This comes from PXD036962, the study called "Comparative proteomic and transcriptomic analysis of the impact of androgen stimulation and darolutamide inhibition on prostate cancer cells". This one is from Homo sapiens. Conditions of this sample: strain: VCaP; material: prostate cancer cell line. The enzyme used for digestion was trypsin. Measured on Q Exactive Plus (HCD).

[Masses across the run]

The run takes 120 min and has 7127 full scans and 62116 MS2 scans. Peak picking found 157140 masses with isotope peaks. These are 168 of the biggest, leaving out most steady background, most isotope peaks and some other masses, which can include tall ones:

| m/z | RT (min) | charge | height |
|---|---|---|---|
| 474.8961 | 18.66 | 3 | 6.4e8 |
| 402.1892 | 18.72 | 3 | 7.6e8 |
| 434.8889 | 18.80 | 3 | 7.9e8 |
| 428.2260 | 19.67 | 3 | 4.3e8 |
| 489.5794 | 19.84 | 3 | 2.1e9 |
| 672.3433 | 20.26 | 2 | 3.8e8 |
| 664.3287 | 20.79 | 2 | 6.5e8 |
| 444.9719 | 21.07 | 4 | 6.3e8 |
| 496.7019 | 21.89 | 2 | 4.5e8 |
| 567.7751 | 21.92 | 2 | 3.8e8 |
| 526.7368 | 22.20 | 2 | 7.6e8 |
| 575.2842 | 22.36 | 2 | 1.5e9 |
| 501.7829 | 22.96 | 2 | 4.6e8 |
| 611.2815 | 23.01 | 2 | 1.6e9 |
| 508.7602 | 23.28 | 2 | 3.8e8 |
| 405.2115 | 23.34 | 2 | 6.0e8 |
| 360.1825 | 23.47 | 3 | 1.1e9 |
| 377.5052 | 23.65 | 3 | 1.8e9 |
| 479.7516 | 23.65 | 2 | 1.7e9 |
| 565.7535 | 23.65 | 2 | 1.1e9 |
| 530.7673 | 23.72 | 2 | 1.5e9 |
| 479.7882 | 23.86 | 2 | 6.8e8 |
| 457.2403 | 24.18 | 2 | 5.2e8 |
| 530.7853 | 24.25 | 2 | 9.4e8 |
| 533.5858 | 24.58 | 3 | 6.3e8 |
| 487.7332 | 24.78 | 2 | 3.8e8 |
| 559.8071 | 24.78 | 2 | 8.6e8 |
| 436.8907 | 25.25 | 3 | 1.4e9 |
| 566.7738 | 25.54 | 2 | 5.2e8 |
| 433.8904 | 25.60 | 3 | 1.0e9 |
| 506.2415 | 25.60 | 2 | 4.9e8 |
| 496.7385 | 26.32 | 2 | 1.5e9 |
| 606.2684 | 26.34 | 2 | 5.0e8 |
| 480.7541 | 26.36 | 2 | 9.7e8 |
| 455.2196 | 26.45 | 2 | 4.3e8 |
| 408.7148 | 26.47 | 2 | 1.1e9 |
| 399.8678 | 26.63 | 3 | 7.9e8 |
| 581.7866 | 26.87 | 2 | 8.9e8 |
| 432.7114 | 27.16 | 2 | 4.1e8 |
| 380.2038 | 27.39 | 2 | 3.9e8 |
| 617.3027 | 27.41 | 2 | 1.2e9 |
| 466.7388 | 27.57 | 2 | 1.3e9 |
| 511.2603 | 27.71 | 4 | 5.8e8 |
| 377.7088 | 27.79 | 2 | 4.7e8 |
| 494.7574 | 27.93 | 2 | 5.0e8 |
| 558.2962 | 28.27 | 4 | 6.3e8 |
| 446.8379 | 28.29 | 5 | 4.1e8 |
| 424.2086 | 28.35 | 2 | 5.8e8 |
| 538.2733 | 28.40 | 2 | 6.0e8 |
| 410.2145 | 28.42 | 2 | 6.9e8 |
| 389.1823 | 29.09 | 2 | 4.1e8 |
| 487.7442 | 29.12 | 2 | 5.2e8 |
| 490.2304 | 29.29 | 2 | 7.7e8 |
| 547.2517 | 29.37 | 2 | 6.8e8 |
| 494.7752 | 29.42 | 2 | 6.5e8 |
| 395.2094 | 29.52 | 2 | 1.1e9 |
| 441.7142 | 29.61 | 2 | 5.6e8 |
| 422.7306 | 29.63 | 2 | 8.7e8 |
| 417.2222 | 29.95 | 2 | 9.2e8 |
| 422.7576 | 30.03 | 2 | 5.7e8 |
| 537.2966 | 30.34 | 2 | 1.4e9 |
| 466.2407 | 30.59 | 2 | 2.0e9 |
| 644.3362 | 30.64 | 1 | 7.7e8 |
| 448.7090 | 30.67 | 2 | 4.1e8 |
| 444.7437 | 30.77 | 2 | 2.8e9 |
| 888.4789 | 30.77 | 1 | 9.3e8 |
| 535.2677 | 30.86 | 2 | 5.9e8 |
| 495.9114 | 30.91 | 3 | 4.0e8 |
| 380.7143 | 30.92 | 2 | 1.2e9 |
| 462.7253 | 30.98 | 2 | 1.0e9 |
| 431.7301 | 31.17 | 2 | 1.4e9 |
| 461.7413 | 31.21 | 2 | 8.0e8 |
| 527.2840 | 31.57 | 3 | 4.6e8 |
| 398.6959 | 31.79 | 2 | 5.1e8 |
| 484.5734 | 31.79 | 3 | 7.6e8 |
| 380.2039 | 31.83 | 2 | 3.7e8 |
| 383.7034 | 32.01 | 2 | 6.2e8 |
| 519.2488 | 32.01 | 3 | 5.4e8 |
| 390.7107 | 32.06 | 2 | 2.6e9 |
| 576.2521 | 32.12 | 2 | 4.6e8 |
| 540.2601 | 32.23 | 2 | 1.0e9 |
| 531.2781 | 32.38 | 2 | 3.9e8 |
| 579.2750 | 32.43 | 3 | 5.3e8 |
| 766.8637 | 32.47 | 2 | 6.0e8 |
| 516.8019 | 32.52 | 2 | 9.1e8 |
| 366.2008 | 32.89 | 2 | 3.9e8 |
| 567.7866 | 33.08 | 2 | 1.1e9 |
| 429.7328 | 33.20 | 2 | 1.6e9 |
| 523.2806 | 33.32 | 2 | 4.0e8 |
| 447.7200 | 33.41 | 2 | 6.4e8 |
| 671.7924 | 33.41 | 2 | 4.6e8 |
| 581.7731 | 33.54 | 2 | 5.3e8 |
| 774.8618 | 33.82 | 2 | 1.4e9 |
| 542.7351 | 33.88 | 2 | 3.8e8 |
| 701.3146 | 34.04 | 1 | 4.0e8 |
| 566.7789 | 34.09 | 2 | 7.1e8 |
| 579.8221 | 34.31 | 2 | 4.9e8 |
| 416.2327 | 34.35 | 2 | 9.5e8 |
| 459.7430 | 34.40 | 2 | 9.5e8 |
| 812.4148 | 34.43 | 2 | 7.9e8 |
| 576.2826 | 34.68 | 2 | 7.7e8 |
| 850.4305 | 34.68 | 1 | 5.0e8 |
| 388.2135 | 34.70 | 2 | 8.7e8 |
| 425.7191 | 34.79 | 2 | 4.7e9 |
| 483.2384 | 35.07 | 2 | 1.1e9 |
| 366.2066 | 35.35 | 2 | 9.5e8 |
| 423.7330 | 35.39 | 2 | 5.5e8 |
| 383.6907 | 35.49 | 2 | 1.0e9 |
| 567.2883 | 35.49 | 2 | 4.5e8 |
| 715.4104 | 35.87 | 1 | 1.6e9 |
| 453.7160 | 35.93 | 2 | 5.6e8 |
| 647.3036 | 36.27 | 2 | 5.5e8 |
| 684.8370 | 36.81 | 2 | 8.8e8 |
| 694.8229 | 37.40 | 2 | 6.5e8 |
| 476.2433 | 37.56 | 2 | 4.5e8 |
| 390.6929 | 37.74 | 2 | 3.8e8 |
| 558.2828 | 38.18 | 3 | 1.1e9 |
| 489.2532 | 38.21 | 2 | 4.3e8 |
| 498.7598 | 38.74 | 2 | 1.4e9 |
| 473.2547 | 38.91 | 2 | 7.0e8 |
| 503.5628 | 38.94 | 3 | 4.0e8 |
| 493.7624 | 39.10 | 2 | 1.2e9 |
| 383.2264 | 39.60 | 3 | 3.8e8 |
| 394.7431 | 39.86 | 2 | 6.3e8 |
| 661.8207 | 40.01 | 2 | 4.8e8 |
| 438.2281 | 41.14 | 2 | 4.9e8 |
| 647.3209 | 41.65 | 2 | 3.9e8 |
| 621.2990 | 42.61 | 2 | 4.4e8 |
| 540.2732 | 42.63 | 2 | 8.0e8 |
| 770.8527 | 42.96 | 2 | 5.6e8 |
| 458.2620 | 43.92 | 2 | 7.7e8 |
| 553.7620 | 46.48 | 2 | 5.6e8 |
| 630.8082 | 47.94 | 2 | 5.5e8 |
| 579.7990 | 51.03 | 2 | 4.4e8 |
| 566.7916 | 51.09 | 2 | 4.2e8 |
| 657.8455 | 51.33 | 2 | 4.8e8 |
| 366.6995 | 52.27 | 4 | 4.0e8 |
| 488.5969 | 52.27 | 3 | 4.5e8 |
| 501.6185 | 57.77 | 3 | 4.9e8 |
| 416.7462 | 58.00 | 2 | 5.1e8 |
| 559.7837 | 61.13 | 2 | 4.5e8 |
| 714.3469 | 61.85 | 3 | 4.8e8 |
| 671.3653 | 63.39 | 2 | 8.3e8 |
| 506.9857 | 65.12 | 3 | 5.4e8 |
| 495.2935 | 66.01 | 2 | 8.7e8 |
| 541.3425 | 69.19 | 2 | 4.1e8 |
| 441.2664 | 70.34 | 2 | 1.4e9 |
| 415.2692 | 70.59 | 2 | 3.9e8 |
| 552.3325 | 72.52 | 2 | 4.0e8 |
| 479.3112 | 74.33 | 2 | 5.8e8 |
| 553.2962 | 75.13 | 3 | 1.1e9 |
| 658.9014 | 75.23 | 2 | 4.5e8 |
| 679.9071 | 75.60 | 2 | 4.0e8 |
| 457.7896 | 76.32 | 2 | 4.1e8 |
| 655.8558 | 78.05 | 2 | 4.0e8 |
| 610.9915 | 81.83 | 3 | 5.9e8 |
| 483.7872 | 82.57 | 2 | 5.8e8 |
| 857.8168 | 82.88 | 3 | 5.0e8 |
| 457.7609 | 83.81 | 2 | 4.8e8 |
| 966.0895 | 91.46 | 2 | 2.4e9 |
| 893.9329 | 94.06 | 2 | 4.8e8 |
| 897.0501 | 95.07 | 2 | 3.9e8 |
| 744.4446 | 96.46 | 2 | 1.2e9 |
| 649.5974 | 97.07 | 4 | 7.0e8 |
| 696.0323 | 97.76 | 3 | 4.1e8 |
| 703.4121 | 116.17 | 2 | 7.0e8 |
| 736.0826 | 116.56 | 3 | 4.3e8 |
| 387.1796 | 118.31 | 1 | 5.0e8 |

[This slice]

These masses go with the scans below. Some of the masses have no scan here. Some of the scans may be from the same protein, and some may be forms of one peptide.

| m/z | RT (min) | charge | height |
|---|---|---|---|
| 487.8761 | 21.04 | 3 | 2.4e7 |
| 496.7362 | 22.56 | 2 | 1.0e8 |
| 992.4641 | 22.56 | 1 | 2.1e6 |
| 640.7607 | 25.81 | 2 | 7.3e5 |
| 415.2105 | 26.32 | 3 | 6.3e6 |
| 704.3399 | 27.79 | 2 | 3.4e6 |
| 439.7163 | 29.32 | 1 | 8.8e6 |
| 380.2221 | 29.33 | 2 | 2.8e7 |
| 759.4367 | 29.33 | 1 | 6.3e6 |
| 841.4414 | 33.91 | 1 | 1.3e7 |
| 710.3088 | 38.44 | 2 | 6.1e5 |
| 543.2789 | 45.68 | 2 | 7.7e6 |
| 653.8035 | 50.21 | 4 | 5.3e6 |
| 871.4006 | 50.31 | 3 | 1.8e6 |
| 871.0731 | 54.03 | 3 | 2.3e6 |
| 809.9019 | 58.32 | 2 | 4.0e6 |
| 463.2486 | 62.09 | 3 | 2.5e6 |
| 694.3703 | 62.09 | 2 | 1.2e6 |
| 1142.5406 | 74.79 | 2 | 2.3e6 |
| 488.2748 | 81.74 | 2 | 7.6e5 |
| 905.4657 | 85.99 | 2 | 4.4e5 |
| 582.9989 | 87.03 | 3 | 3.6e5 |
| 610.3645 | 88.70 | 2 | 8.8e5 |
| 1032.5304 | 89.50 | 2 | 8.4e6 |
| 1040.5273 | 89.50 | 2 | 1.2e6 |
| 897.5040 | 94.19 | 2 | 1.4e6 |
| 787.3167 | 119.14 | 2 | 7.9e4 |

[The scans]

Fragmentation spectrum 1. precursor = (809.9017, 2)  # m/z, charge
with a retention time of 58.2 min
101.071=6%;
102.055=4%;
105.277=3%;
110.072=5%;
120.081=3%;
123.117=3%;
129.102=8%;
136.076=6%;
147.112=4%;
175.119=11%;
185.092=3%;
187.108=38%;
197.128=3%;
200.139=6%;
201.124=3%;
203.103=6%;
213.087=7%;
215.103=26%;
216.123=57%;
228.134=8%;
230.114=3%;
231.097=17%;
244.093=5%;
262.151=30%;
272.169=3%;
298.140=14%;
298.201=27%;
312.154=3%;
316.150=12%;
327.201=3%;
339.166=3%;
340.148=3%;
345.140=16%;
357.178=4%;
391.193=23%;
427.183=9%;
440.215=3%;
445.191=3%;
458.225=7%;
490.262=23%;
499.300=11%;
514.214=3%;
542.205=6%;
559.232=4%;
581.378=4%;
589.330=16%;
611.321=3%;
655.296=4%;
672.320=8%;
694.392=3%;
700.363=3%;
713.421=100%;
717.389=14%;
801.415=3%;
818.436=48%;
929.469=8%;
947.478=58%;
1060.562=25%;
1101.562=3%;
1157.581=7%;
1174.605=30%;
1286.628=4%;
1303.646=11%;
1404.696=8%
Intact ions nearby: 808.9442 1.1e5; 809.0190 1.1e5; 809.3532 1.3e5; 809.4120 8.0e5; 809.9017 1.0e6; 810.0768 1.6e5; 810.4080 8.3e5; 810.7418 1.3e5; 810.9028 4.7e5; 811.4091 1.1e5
Peptide: DVTENLETQVVESR (high)
From: Cyclic AMP-responsive element-binding protein 3-like protein 4 (CREB3L4, Q8TEY5)
Peak annotations:
ion	m/z
imm(Q)	101.071
imm(E)	102.055
y1	175.119
a2	187.108
int. NL-CO	200.139
int. VT	201.124
int. TE-CO	203.103
int. TE-H2O	213.087
b2	215.103
int. NL	228.134
int. TQ	230.114
int. TE	231.097
int. EN	244.093
y2	262.151
b3-H2O	298.140
b3	316.150
int. QVV	327.201
int. ENL-H2O	339.166
int. TEN	345.140
int. ENL	357.178
y3	391.193
b4-H2O	427.183
b4	445.191
int. TENL	458.225
y4	490.262
b5-NH3	542.205
b5	559.232
y5	589.330
b6-NH3	655.296
b6	672.320
y6-NH3	700.363
y6	717.389
y7-NH3	801.415
y7	818.436
y8-H2O	929.469
y8	947.478
y9	1060.562
y10-NH3	1157.581
y10	1174.605
y11-NH3	1286.628
y11	1303.646
y12	1404.696

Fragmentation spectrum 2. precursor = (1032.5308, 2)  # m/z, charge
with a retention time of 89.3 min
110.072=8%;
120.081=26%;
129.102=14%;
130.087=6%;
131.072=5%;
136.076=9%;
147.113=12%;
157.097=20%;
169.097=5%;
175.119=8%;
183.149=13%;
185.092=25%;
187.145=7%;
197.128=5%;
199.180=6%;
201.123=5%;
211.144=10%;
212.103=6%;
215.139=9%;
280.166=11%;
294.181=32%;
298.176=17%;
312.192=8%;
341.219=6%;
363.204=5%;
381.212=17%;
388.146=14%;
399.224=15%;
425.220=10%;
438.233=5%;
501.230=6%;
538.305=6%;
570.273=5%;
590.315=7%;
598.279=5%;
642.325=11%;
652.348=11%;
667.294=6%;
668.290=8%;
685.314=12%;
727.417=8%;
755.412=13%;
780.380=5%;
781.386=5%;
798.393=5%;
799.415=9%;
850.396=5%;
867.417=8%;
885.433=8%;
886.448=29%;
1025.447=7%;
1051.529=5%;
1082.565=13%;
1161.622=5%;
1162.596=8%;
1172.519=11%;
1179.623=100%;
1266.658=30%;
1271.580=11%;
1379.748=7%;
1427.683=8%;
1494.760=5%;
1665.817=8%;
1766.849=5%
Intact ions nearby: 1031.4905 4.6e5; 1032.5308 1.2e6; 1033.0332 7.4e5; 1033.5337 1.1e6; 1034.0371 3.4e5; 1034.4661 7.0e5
Peptide: SPITGNDLSPPVSFNLMFK (high)
From: Glycine--tRNA ligase (GARS1, P41250)
Peak annotations:
ion	m/z
imm(F)	120.081
y1-H2O	129.102
y1-NH3	130.087
y1	147.113
a2	157.097
int. PI-CO	183.149
b2	185.092
int. IT-CO	187.145
int. PV	197.128
int. LS	201.123
int. PI	211.144
int. IT	215.139
b3-H2O	280.166
y2	294.181
b3	298.176
int. PIT	312.192
b4-H2O	381.212
int. TGND	388.146
b4	399.224
y3	425.220
b5-H2O	438.233
y4	538.305
y10++	590.315
int. PITGND	598.279
int. PPVSFN	642.325
y5	652.348
b7-NH3	668.290
b7	685.314
b8-H2O	780.380
b8	798.393
y6	799.415
b9-H2O	867.417
b9	885.433
y7	886.448
y9	1082.565
y10-H2O	1161.622
y10-NH3	1162.596
y10	1179.623
y11	1266.658
y12	1379.748
y13	1494.760
y15	1665.817

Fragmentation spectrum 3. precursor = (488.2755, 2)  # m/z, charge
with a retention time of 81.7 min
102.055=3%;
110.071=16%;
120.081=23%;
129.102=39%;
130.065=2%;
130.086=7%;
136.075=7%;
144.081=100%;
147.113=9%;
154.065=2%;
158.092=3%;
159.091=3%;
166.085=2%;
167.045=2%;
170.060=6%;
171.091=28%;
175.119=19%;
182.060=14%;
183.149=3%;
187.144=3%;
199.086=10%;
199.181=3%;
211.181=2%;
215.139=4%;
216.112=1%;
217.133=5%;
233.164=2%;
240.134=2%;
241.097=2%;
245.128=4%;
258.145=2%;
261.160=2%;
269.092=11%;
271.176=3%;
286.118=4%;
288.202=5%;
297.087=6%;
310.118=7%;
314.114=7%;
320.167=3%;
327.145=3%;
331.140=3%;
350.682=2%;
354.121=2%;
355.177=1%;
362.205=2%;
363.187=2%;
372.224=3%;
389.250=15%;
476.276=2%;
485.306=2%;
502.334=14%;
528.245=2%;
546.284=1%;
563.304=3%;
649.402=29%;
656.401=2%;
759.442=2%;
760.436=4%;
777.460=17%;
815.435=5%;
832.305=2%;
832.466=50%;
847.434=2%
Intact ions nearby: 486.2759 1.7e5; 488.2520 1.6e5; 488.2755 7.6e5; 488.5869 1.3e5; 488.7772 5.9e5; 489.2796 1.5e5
Peptide: KFSHSTLR (fairly high)
From: Cytochrome P450 2U1 (CYP2U1, Q7Z449)
Peak annotations:
ion	m/z
imm(H)	110.071
imm(F)	120.081
y1-NH3	158.092
y1	175.119
y2-NH3	271.176
y2	288.202
y3-NH3	372.224
y3	389.250
y4	476.276
y7	847.434

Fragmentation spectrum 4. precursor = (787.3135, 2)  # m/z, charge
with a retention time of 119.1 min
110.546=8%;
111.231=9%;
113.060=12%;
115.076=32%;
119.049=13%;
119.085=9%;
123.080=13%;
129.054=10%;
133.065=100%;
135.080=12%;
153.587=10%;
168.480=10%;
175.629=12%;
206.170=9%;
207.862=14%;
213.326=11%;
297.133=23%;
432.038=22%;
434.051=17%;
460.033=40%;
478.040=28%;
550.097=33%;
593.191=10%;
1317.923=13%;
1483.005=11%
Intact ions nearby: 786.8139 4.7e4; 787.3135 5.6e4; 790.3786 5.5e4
Peptide: no reliable match

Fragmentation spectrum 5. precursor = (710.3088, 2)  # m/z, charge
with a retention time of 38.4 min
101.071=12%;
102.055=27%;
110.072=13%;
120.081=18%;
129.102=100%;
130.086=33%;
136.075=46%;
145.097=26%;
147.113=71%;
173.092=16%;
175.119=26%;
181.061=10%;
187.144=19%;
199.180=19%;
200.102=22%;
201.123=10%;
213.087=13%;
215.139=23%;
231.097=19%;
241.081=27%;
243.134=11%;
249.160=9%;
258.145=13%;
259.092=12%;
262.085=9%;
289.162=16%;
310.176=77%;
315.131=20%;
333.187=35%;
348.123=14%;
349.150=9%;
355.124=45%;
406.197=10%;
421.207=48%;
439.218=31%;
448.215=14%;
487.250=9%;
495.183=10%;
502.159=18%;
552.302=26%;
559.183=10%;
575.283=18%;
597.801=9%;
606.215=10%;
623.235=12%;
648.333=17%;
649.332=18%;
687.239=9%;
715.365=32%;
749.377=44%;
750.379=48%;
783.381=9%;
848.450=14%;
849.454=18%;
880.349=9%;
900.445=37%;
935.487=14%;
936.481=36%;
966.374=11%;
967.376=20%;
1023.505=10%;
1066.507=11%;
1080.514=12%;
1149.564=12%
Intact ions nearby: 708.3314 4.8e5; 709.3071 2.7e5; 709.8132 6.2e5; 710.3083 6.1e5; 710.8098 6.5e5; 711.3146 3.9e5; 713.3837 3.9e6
Peptide: EENM(+15.99)GQYIEYK (high)
From: 15-hydroxyprostaglandin dehydrogenase [NAD(+)] (HPGD, P15428)
Peak annotations:
ion	m/z
imm(Q)	101.071
a1	102.055
y1-H2O	129.102
y1-NH3	130.086
imm(Y)	136.075
y1	147.113
a2	231.097
b2-H2O	241.081
b2	259.092
y2	310.176
int. GQY	349.150
b3-H2O	355.124
int. YIE	406.197
y3-H2O	421.207
y3	439.218
b4-H2O	502.159
y4	552.302
b5-H2O	559.183
b6-H2O	687.239
y5	715.365
y7	900.445

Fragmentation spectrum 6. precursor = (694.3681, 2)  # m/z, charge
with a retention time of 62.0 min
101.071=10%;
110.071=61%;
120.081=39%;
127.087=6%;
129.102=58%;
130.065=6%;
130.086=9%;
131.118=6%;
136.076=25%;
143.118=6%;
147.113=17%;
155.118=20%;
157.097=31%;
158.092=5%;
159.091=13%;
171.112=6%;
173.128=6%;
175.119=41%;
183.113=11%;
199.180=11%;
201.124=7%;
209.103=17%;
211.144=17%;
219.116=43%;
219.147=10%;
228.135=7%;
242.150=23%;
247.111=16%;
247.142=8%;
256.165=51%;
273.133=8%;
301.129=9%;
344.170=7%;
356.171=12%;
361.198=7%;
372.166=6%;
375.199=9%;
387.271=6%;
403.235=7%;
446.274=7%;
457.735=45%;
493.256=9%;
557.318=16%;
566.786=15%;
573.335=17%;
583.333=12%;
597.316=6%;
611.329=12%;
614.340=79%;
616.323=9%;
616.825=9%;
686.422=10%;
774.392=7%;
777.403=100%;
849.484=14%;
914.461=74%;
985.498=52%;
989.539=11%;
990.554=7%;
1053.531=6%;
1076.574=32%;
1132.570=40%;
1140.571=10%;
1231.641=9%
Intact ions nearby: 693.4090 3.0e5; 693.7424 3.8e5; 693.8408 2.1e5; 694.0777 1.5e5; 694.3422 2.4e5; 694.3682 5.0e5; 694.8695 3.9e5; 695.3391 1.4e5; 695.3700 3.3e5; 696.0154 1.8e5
Peptide: GVVFAHYGPVWR (high)
From: Cytochrome P450 2U1 (CYP2U1, Q7Z449)
Peak annotations:
ion	m/z
imm(H)	110.071
imm(F)	120.081
a2	129.102
imm(Y)	136.076
b2	157.097
y1-NH3	158.092
imm(W)	159.091
y1	175.119
int. AH	209.103
int. VF-CO	219.147
int. VF	247.142
b3	256.165
int. HY-CO	273.133
int. HY	301.129
y2-NH3	344.170
int. FAH	356.171
y2	361.198
int. AHY	372.166
b4	403.235
y7++	457.735
y8++	493.256
y4	557.318
y9++	566.786
a6	583.333
y5-NH3	597.316
b6	611.329
y5	614.340
y10++	616.323
y10++ iso1	616.825
b7	774.392
y6	777.403
y7	914.461
y8	985.498
y9	1132.570
y10	1231.641

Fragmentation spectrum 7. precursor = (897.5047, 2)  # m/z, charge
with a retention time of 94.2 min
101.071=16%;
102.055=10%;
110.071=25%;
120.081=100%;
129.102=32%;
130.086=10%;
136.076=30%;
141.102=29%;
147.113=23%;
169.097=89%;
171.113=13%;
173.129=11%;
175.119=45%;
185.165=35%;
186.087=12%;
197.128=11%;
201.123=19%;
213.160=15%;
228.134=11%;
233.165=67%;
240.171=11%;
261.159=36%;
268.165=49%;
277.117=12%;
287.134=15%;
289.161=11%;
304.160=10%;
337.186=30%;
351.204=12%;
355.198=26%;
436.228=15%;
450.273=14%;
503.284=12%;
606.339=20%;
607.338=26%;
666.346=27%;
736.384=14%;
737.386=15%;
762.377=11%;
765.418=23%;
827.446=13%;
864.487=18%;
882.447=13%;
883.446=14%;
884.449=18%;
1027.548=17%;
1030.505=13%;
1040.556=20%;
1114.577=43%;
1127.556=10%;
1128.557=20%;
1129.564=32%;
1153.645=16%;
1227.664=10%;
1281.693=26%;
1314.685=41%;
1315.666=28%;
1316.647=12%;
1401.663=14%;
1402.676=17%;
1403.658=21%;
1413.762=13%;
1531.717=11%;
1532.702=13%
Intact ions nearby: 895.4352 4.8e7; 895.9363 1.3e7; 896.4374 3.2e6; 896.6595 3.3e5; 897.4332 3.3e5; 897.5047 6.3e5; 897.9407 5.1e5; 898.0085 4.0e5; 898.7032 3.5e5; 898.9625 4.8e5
Peptide: VIPAVSISYVVYENLK (high)
From: Mitochondrial adenyl nucleotide antiporter SLC25A25 (SLC25A25, Q6KCM7)
Peak annotations:
ion	m/z
imm(E)	102.055
y1-H2O	129.102
y1-NH3	130.086
imm(Y)	136.076
y1	147.113
a2	185.165
b2	213.160
int. PAV	268.165
int. PAVS	355.198
y4	503.284
y5	666.346
y6	765.418
y7	864.487
y8	1027.548
y9	1114.577
y10	1227.664
y11	1314.685
y12	1413.762

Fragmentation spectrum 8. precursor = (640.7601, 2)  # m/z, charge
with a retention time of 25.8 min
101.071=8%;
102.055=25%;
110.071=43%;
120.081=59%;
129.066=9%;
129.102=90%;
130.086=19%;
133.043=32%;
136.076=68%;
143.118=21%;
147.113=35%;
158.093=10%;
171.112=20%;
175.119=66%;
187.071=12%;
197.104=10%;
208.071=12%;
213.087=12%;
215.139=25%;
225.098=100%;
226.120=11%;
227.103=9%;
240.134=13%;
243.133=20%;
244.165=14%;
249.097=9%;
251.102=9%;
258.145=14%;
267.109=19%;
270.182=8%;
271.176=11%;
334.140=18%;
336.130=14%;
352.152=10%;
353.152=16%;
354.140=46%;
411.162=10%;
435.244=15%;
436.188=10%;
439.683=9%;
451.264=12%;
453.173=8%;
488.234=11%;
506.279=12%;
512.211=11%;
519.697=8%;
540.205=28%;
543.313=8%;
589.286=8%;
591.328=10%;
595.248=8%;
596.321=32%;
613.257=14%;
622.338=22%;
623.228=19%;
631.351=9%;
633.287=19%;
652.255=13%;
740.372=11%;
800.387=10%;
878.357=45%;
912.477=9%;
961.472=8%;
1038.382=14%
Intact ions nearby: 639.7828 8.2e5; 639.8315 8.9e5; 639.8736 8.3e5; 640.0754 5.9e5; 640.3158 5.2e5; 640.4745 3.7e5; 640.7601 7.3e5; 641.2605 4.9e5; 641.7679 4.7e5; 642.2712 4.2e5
Peptide: LEC(+57.02)PETDC(+57.02)EK (high)
From: Interferon-induced protein with tetratricopeptide repeats 5 (IFIT5, Q13325)
Peak annotations:
ion	m/z
imm(E)	102.055
y1-H2O	129.102
y1-NH3	130.086
imm(C(cam))	133.043
y1	147.113
a2	215.139
b2	243.133
y2-H2O	258.145
y3	436.188
y7++	439.683
y8++	519.697
y5	652.255
y7	878.357
y8	1038.382

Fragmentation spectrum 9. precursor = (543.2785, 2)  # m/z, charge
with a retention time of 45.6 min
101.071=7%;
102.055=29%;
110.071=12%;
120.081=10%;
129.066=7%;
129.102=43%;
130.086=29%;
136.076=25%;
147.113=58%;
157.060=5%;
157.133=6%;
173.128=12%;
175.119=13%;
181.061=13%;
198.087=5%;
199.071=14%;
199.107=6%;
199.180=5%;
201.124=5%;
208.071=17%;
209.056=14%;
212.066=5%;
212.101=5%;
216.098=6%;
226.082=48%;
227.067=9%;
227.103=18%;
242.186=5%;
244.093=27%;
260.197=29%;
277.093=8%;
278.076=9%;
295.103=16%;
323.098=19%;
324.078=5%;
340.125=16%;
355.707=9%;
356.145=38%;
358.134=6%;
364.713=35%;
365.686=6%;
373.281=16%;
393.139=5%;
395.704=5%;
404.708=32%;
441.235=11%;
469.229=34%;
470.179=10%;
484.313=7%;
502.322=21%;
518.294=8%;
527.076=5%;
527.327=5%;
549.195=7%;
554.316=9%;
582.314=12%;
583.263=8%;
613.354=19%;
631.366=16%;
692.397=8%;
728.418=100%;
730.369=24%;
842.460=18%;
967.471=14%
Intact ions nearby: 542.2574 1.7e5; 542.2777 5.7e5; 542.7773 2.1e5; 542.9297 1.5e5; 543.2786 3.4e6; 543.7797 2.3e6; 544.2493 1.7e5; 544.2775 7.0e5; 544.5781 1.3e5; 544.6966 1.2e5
Peptide: ENNPEEILK (high)
From: Methyltransferase HEMK2 (HEMK2, Q9Y5N5)
Peak annotations:
ion	m/z
a1	102.055
y1-H2O	129.102
y1-NH3	130.086
y1	147.113
int. PE-CO	199.107
int. NP	212.101
a2	216.098
b2-H2O	226.082
b2-NH3	227.067
int. PE	227.103
y2-H2O	242.186
b2	244.093
y2	260.197
b3-H2O	340.125
y6-H2O++	355.707
int. PEE	356.145
b3	358.134
y6++	364.713
y3	373.281
int. PEEI	469.229
y4-H2O	484.313
y4	502.322
int. PEEIL	582.314
y5-H2O	613.354
y5	631.366
y6	728.418
y7	842.460

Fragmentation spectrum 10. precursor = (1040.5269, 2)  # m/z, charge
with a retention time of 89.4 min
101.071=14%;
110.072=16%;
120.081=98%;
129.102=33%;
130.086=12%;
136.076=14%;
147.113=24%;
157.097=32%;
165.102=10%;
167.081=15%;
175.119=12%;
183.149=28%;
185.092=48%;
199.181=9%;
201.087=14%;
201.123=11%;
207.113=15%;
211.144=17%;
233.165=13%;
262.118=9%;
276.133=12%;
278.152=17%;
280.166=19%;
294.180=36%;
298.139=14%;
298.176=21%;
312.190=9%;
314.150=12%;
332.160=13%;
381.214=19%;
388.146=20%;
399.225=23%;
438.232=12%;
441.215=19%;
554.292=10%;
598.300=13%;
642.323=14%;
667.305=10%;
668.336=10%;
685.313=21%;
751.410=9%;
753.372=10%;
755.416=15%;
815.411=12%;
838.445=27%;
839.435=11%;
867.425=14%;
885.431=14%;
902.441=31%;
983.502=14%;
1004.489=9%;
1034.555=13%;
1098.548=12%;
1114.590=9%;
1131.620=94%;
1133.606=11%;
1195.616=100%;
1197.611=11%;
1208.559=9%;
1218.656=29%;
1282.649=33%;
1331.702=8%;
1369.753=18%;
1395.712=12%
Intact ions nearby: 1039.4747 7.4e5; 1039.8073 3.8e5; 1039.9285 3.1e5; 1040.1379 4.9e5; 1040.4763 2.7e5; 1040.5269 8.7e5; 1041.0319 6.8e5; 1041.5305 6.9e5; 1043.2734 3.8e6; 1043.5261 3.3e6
Against scan 2, the neutral mass is about 15.99 Da heavier. The peaks in common include scan 2's b2, b3, b4, b7, b9, y1 and y2. Shifted by that mass: that scan's y3 to 441.215, y5 to 668.336, y6 to 815.411, y7 to 902.441, y10 to 1195.616.
Peptide: SPITGNDLSPPVSFNLM(+15.99)FK (high)
From: Glycine--tRNA ligase (GARS1, P41250)
Peak annotations:
ion	m/z
imm(F)	120.081
y1-H2O	129.102
y1-NH3	130.086
y1	147.113
a2	157.097
b2-H2O	167.081
int. PI-CO	183.149
b2	185.092
int. LS	201.123
int. PI	211.144
int. FN	262.118
b3-H2O	280.166
y2	294.180
b3	298.176
int. PIT	312.190
b4-H2O	381.214
int. TGND	388.146
b4	399.225
b5-H2O	438.232
y3	441.215
int. PPVSFN	642.323
b7-H2O	667.305
y5	668.336
b7	685.313
y6-CH4SO	751.410
y6	815.411
y7-CH4SO	838.445
b9-H2O	867.425
b9	885.431
y7	902.441
y8-H2O	983.502
y10-CH4SO	1131.620
y10	1195.616
y11-CH4SO	1218.656
y11	1282.649

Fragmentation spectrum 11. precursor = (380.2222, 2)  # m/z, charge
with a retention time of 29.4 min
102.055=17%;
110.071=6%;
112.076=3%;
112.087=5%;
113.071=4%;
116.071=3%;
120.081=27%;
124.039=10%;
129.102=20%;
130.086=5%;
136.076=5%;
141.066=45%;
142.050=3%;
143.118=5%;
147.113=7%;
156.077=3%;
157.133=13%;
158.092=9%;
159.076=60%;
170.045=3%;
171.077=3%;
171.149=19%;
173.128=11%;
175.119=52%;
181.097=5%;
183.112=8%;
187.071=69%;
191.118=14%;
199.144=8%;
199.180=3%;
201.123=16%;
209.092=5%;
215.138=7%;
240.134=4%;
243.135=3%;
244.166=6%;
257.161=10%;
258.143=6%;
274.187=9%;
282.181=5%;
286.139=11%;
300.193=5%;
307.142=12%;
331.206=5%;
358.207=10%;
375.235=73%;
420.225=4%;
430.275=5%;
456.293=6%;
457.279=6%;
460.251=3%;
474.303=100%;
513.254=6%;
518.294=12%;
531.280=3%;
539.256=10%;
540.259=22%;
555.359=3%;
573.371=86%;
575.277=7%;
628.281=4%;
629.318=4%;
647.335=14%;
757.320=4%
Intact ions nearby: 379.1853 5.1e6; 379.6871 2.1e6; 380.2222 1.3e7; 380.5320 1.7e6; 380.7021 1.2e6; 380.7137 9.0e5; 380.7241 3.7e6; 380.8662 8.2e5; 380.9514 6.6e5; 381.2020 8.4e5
Peptide: GEVVTVR (high)
From: Golgi resident protein GCP60 (ACBD3, Q9H3P7)
Peak annotations:
ion	m/z
imm(E)	102.055
imm(R-NH3)	112.087
y1-NH3	158.092
a2	159.076
int. VV-CO	171.149
int. VT-CO	173.128
y1	175.119
int. VT-H2O	183.112
b2	187.071
int. VV	199.144
int. VT	201.123
y2-NH3	257.161
a3	258.143
y2	274.187
int. VVT-H2O	282.181
b3	286.139
int. VVT	300.193
y3-NH3	358.207
y3	375.235
y4-H2O	456.293
y4-NH3	457.279
y4	474.303
y5-H2O	555.359
y5	573.371

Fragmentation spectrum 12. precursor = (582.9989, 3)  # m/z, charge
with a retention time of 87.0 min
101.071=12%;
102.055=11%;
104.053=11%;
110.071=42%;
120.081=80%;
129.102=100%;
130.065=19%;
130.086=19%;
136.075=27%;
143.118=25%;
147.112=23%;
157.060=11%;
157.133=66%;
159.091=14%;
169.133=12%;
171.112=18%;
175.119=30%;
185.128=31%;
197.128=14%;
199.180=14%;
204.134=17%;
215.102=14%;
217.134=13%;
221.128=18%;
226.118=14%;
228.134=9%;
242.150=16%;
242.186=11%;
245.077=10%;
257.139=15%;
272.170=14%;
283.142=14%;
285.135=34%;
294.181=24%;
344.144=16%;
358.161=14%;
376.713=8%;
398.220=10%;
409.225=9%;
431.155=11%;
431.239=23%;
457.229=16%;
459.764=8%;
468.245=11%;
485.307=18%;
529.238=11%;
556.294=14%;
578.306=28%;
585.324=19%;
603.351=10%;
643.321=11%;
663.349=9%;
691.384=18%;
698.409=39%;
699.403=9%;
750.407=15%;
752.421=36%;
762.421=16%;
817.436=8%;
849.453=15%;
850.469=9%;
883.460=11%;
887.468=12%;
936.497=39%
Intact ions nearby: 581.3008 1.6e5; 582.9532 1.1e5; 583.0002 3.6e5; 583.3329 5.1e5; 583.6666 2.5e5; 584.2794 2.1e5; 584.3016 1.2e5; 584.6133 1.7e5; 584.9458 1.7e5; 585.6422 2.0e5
Peptide: LKVDELISSAIFHFK (high)
From: Interferon-induced protein with tetratricopeptide repeats 5 (IFIT5, Q13325)
Peak annotations:
ion	m/z
imm(E)	102.055
imm(H)	110.071
imm(F)	120.081
y1-H2O	129.102
y1-NH3	130.086
y1	147.112
b2	242.186
y2	294.181
int. VDE	344.144
int. DEL	358.161
int. IFH	398.220
y3	431.239
int. VDEL	457.229
y4	578.306
b5	585.324
y5	691.384
b6	698.409
y6	762.421
y14++	817.436
y7	849.453
y8	936.497

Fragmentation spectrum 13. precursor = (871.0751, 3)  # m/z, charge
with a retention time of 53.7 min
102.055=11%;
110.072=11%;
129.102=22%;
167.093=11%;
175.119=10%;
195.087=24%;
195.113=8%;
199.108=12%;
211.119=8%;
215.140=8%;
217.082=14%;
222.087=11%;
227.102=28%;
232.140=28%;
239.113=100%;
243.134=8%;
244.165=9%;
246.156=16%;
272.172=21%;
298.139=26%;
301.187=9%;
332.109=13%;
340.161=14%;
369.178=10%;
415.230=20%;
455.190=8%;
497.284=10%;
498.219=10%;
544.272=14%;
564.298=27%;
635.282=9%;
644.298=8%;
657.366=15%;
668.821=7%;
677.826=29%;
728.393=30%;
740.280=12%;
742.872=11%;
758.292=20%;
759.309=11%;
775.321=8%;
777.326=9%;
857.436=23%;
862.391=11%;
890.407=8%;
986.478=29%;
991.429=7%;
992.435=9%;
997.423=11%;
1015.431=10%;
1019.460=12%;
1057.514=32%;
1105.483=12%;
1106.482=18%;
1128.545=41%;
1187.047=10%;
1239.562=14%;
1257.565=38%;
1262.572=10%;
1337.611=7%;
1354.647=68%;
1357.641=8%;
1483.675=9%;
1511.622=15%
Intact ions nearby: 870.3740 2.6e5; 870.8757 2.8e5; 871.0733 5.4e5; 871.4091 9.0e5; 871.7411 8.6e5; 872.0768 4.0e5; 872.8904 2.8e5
Peptide: THTDSSEKELEPEAAEEALENGPK (high)
From: Golgi resident protein GCP60 (ACBD3, Q9H3P7)
Peak annotations:
ion	m/z
imm(E)	102.055
imm(H)	110.072
y1-H2O	129.102
int. EP-CO	199.108
a2	211.119
int. EL-CO	215.140
int. TD	217.082
int. EP	227.102
b2	239.113
int. EL	243.134
y2	244.165
int. PEA	298.139
y3	301.187
b3	340.161
int. PEAA	369.178
y4	415.230
b4	455.190
int. PEAAE	498.219
y5	544.272
y13-H2O++	668.821
y13++	677.826
y7	728.393
b7-H2O	740.280
b7	758.292
y8	857.436
y9	986.478
b9-H2O	997.423
b9	1015.431
y10	1057.514
y11	1128.545
y22++	1187.047
b11	1257.565
y13	1354.647

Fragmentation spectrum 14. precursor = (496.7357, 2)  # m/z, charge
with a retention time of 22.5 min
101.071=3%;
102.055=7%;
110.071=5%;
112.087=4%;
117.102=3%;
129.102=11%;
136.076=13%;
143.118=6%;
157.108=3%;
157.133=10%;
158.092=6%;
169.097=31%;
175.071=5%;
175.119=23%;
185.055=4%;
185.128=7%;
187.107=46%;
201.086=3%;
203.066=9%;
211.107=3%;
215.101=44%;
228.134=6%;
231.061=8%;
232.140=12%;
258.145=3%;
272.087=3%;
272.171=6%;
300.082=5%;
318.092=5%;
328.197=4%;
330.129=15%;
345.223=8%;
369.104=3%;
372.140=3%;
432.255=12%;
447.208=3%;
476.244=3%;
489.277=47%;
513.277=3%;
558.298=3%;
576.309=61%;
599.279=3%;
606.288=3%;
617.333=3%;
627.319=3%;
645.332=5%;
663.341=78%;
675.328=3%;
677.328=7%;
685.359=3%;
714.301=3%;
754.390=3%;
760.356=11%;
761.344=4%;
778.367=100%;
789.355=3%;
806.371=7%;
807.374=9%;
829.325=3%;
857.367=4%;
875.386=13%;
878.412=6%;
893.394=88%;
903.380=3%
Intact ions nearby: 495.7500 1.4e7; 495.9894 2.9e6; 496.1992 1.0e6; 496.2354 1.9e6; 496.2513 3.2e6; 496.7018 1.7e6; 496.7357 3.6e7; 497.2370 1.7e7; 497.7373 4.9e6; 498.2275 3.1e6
Peptide: VDDSSGSIGR (high)
From: Glycine--tRNA ligase (GARS1, P41250)
Peak annotations:
ion	m/z
imm(R-NH3)	112.087
y1-H2O	157.108
y1-NH3	158.092
int. SS	175.071
y1	175.119
int. DS-H2O	185.055
a2	187.107
int. DS	203.066
b2	215.101
int. DD	231.061
y2	232.140
int. GSI	258.145
int. DDS-H2O	300.082
int. DDS	318.092
y3-NH3	328.197
b3	330.129
y3	345.223
y4	432.255
y5	489.277
y6-H2O	558.298
y6	576.309
y7-H2O	645.332
y7	663.341
y8-H2O	760.356
y8	778.367
y9-H2O	875.386
y9	893.394

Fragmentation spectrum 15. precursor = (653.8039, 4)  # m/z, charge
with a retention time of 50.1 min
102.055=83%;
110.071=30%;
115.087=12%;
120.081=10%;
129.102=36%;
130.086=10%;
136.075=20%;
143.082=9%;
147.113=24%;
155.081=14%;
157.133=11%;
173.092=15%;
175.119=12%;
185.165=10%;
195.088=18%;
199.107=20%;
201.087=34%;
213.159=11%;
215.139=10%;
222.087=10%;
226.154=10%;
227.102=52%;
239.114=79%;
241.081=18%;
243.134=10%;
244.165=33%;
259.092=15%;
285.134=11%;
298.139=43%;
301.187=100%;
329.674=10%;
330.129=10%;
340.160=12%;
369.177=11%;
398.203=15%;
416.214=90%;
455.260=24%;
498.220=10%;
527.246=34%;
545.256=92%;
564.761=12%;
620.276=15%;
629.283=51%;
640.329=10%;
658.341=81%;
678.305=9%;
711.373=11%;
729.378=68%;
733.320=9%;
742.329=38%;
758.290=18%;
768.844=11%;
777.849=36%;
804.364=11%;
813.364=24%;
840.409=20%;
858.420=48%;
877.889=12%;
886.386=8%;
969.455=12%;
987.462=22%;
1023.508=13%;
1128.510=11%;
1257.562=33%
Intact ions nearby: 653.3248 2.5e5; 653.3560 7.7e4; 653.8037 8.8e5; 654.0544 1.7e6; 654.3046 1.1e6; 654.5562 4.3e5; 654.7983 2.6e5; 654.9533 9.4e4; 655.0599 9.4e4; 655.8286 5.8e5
Compared with scan 13, this peptide measures about 0.98 Da heavier. The peaks in common include that scan's b2, b3, b7, b11, y2 and y3. Shifted by that mass: scan 13's y4 to 416.214, y5 to 545.256, y7 to 729.378, y8 to 858.420, y9 to 987.462.
Peptide: THTDSSEKELEPEAAEEALEN(+0.98)GPK (high)
From: Golgi resident protein GCP60 (ACBD3, Q9H3P7)
Peak annotations:
ion	m/z
imm(E)	102.055
imm(H)	110.071
int. AA-CO	115.087
y1-H2O	129.102
y1-NH3	130.086
int. AA	143.082
y1	147.113
int. GP	155.081
int. EA-CO	173.092
int. EP-CO	199.107
int. EA	201.087
int. EL-CO	215.139
y2-H2O	226.154
int. EP	227.102
b2	239.114
int. EE-H2O	241.081
int. EL	243.134
y2	244.165
int. EE	259.092
int. PEA	298.139
y3	301.187
y6++	329.674
int. AEE	330.129
b3	340.160
int. PEAA	369.177
y4-H2O	398.203
y4	416.214
int. PEAAE	498.220
y5-H2O	527.246
y5	545.256
b10++	564.761
b11-H2O++	620.276
b11++	629.283
y6-H2O	640.329
y6	658.341
y7-H2O	711.373
y7	729.378
b13-H2O++	733.320
b13++	742.329
b7	758.290
b14-H2O++	768.844
b14++	777.849
b15-H2O++	804.364
b15++	813.364
y8-H2O	840.409
y8	858.420
b16++	877.889
b8	886.386
y9-H2O	969.455
y9	987.462
b10	1128.510
b11	1257.562

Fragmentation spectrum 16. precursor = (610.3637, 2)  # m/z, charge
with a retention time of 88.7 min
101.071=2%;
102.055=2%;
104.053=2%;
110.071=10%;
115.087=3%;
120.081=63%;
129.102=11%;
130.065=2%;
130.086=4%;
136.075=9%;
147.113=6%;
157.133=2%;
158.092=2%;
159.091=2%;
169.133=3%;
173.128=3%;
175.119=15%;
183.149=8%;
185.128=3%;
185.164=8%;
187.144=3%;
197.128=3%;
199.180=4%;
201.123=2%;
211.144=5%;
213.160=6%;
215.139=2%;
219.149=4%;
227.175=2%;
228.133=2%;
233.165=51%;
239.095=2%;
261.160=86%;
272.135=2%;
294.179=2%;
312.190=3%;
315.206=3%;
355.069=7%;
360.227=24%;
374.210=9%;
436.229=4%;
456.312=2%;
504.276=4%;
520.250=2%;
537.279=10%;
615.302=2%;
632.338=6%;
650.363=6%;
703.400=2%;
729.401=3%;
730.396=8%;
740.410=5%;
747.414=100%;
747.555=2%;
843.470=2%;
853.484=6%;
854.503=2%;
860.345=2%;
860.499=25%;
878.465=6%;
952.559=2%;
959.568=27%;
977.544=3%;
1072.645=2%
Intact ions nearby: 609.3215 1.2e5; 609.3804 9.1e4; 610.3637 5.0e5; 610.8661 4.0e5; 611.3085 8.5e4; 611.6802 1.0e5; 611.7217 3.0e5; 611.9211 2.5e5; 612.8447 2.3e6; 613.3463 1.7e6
Peptide: FLVLPLTFNR (high)
From: Xylosyltransferase 2 (XYLT2, Q9H1B5)
Peak annotations:
ion	m/z
imm(F)	120.081
y1-NH3	158.092
y1	175.119
int. LP-CO	183.149
int. LV-CO	185.164
int. LT-CO	187.144
int. LT-H2O	197.128
int. LP	211.144
int. LV	213.160
int. LT	215.139
a2	233.165
b2	261.160
y2-NH3	272.135
int. PLT-H2O	294.179
int. PLT	312.190
b3	360.227
y6++	374.210
y3	436.229
y4-NH3	520.250
y4	537.279
y5	650.363
y6-H2O	729.401
y6-NH3	730.396
y6	747.414
y7-NH3	843.470
y7	860.499
y8	959.568
y9	1072.645
Another precursor seems to contribute: KGFNPPVLVFVQSIER, charge 3, m/z 610.68; its peaks: y4 504.276, y5 632.338, b7 740.410, b9 952.559, y8 977.544

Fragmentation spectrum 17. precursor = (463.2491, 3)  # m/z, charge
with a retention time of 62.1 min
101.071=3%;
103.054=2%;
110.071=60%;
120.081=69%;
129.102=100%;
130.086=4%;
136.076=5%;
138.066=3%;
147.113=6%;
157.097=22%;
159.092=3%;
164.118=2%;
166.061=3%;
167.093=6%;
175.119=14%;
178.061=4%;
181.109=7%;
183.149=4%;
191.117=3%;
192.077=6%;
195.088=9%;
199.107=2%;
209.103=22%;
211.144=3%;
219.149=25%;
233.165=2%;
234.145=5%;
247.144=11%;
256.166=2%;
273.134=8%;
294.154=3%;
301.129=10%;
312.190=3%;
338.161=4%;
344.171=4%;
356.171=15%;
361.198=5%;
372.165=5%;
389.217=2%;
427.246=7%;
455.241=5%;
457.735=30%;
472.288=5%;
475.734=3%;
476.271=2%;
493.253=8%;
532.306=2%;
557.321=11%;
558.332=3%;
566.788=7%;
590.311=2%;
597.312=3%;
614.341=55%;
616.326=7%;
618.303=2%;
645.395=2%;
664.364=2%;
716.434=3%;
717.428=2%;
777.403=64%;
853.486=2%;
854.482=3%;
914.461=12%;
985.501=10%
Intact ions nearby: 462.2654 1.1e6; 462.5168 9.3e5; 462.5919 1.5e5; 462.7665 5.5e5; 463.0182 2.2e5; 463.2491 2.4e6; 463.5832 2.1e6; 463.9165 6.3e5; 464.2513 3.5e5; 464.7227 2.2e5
Same neutral mass as scan 6, in a different charge state and at about the same time. Recurring here: that scan's y5, y6, y7, y7++, y8, y8++, y9++ and y10++.
Peptide: GVVFAHYGPVWR (high)
From: Cytochrome P450 2U1 (CYP2U1, Q7Z449)
Peak annotations:
ion	m/z
imm(H)	110.071
imm(F)	120.081
a2	129.102
imm(Y)	136.076
b2	157.097
imm(W)	159.092
y1	175.119
int. AH-CO	181.109
int. AH	209.103
b3	256.166
int. HY-CO	273.134
int. HY	301.129
y2-NH3	344.171
int. FAH	356.171
y2	361.198
int. AHY	372.165
int. VFAH	455.241
y7++	457.735
y8++	493.253
y4	557.321
y9++	566.788
y5-NH3	597.312
y5	614.341
y10++	616.326
y6	777.403
y7	914.461
y8	985.501
Another precursor seems to contribute: FVGHPTLLQHALGQISK, charge 4, m/z 462.27; its peaks: y1 147.113, y2 234.145, b2 247.144, y5 532.306, y6 645.395, y7 716.434, y8 853.486

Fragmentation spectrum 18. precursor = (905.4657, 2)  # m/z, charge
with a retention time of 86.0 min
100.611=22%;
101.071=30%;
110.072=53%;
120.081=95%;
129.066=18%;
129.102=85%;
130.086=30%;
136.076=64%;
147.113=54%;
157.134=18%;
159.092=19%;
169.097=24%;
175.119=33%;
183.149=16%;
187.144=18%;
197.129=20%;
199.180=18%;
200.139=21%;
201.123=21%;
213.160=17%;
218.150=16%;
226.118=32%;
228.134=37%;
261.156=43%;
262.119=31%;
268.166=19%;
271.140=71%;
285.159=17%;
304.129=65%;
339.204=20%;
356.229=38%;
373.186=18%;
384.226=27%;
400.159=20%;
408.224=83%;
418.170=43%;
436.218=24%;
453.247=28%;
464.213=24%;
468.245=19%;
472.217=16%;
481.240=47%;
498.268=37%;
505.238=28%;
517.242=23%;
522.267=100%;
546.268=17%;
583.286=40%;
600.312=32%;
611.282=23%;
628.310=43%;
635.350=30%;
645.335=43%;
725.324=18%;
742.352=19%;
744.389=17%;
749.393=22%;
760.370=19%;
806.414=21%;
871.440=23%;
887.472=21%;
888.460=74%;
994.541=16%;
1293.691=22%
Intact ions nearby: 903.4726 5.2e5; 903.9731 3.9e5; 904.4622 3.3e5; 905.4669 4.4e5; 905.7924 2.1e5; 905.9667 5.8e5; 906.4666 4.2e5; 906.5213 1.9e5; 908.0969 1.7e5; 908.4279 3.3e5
Peptide: (+27.99)-FQNVADLHLYLYSAK (fairly high)
From: Glycine--tRNA ligase (GARS1, P41250)
Peak annotations:
ion	m/z
imm(Q)	101.071
imm(H)	110.072
imm(F)	120.081
y1-H2O	129.102
y1-NH3	130.086
imm(Y)	136.076
y1	147.113
y2-H2O	200.139
y2-NH3	201.123
y2	218.150
b2	304.129
b3-H2O	400.159
b3	418.170
y4	468.245
b4	517.242
y6	744.389
y8	994.541
y11	1293.691

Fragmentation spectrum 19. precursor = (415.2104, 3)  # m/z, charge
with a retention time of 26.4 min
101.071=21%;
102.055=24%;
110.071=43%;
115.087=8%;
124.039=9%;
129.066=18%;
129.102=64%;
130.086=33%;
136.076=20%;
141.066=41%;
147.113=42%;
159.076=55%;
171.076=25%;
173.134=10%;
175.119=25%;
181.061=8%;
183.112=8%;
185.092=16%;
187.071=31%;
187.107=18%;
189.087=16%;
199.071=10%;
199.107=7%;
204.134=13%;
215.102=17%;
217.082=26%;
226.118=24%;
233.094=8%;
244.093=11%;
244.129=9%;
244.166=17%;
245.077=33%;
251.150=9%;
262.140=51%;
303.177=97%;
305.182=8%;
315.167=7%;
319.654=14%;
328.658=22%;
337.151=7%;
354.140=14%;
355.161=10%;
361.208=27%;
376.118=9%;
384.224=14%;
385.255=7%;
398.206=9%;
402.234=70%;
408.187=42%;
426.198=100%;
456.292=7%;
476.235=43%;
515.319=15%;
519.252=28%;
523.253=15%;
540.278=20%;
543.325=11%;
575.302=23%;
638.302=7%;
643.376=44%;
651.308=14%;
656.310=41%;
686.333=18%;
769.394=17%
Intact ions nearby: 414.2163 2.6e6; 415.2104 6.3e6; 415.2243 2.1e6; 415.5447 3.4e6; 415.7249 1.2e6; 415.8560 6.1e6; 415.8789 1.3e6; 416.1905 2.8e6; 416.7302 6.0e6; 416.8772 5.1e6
Peptide: EDKAPQVDVDK (high)
From: Glycine--tRNA ligase (GARS1, P41250)
Peak annotations:
ion	m/z
imm(Q)	101.071
a1	102.055
y1-H2O	129.102
y1-NH3	130.086
y1	147.113
a2	217.082
y2-H2O	244.129
b2	245.077
y2	262.140
int. DKA	315.167
b3-H2O	355.161
y3	361.208
b4-H2O	426.198
y4	476.235
b5-H2O	523.253
y5	575.302
b6-H2O	651.308
y6-NH3	686.333

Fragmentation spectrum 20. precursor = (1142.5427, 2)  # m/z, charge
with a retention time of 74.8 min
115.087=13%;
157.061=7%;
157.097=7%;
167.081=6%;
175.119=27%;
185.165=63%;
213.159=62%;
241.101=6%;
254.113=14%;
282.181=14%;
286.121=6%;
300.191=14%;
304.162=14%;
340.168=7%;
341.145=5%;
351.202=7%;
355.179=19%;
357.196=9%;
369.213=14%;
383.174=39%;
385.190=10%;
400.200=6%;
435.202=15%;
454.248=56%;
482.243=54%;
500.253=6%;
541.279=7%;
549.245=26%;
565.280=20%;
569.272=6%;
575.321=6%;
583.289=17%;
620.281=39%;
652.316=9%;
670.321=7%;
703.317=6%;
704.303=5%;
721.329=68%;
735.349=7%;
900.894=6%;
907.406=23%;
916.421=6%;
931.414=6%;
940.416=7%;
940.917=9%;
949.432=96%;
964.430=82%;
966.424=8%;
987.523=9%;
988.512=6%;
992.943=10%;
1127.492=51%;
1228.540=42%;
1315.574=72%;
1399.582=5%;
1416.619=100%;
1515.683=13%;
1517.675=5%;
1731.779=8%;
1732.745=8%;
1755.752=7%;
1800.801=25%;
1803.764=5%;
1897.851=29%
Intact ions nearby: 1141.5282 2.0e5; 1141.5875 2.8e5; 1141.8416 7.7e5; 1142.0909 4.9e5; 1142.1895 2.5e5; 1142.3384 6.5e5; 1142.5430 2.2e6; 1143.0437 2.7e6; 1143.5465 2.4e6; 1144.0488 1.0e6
Peptide: unknown

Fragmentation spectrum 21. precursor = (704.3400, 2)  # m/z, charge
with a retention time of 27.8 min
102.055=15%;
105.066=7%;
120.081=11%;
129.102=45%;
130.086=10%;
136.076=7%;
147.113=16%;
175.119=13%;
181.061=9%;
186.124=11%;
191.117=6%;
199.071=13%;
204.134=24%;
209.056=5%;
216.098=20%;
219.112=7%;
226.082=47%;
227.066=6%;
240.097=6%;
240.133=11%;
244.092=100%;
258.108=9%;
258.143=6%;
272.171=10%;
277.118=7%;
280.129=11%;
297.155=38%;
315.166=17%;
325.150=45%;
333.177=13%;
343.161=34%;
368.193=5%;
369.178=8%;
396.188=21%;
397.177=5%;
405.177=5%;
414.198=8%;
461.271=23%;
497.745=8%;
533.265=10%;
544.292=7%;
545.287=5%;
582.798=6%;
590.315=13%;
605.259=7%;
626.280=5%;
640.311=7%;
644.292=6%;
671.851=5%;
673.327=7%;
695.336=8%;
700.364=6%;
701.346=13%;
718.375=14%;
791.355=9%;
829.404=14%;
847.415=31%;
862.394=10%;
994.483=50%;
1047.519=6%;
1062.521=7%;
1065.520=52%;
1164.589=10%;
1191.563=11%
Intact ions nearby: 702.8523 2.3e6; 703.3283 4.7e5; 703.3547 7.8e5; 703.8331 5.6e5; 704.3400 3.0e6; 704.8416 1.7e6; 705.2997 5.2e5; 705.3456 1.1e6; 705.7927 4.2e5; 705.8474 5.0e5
Peptide: ENVAFEQEKEGK (high)
From: Serine beta-lactamase-like protein LACTB, mitochondrial (LACTB, P83111)
Peak annotations:
ion	m/z
a1	102.055
imm(F)	120.081
y1-H2O	129.102
y1-NH3	130.086
y1	147.113
y2-H2O	186.124
int. AF-CO	191.117
y2	204.134
a2	216.098
int. AF	219.112
b2-H2O	226.082
b2-NH3	227.066
int. EQ-H2O	240.097
int. EK-H2O	240.133
b2	244.092
int. EQ	258.108
int. EK	258.143
int. FE	277.118
a3	315.166
b3-H2O	325.150
y3	333.177
b3	343.161
b4-H2O	396.188
int. FEQ	405.177
b4	414.198
y4	461.271
y8++	497.745
y9++	533.265
y10++	582.798
y5	590.315
precursor-H2O++	695.336
y6-H2O	700.364
y6-NH3	701.346
y6	718.375
y7-H2O	829.404
y7	847.415
y8	994.483
y9-H2O	1047.519
y9	1065.520
y10	1164.589

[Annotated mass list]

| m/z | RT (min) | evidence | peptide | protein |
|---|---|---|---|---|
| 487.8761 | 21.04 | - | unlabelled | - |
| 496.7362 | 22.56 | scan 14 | VDDSSGSIGR | GARS1 |
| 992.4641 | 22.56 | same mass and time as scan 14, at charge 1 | VDDSSGSIGR | GARS1 |
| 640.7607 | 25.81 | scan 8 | LEC(+57.02)PETDC(+57.02)EK | IFIT5 |
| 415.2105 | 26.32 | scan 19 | EDKAPQVDVDK | GARS1 |
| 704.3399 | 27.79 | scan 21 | ENVAFEQEKEGK | LACTB |
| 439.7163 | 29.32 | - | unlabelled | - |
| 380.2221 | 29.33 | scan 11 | GEVVTVR | ACBD3 |
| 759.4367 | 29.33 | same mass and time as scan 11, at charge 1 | GEVVTVR | ACBD3 |
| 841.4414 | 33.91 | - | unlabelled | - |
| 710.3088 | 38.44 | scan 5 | EENM(+15.99)GQYIEYK | HPGD |
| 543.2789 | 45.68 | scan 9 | ENNPEEILK | HEMK2 |
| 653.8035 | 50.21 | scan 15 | THTDSSEKELEPEAAEEALEN(+0.98)GPK | ACBD3 |
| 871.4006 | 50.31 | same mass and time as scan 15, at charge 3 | THTDSSEKELEPEAAEEALEN(+0.98)GPK | ACBD3 |
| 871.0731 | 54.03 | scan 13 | THTDSSEKELEPEAAEEALENGPK | ACBD3 |
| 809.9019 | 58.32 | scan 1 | DVTENLETQVVESR | CREB3L4 |
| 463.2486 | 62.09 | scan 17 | GVVFAHYGPVWR | CYP2U1 |
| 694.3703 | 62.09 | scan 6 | GVVFAHYGPVWR | CYP2U1 |
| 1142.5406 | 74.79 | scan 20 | unlabelled | - |
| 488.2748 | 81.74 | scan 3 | KFSHSTLR | CYP2U1 |
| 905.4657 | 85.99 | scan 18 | (+27.99)-FQNVADLHLYLYSAK | GARS1 |
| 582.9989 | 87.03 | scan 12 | LKVDELISSAIFHFK | IFIT5 |
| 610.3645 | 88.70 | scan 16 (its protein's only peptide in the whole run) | FLVLPLTFNR | XYLT2 (rests on one peptide) |
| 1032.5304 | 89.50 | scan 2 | SPITGNDLSPPVSFNLMFK | GARS1 |
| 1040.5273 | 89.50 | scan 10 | SPITGNDLSPPVSFNLM(+15.99)FK | GARS1 |
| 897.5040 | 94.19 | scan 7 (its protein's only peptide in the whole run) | VIPAVSISYVVYENLK | SLC25A25 (rests on one peptide) |
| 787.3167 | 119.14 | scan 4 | unlabelled | - |

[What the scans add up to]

- Scans 2, 10, 14, 18 and 19: 4 peptides of Glycine--tRNA ligase (GARS1, P41250). These scans cover residues 83-93, 265-283, 365-379 and 647-656 of its 739 residues.
- Scans 3, 6 and 17: 2 peptides of Cytochrome P450 2U1 (CYP2U1, Q7Z449). These scans cover residues 164-175 and 179-186 of its 544 residues.
- Scans 8 and 12: 2 peptides of Interferon-induced protein with tetratricopeptide repeats 5 (IFIT5, Q13325). These scans cover residues 135-144 and 314-328 of its 482 residues.
- Scans 11, 13 and 15: 2 peptides of Golgi resident protein GCP60 (ACBD3, Q9H3P7). These scans cover residues 340-363 and 400-406 of its 528 residues.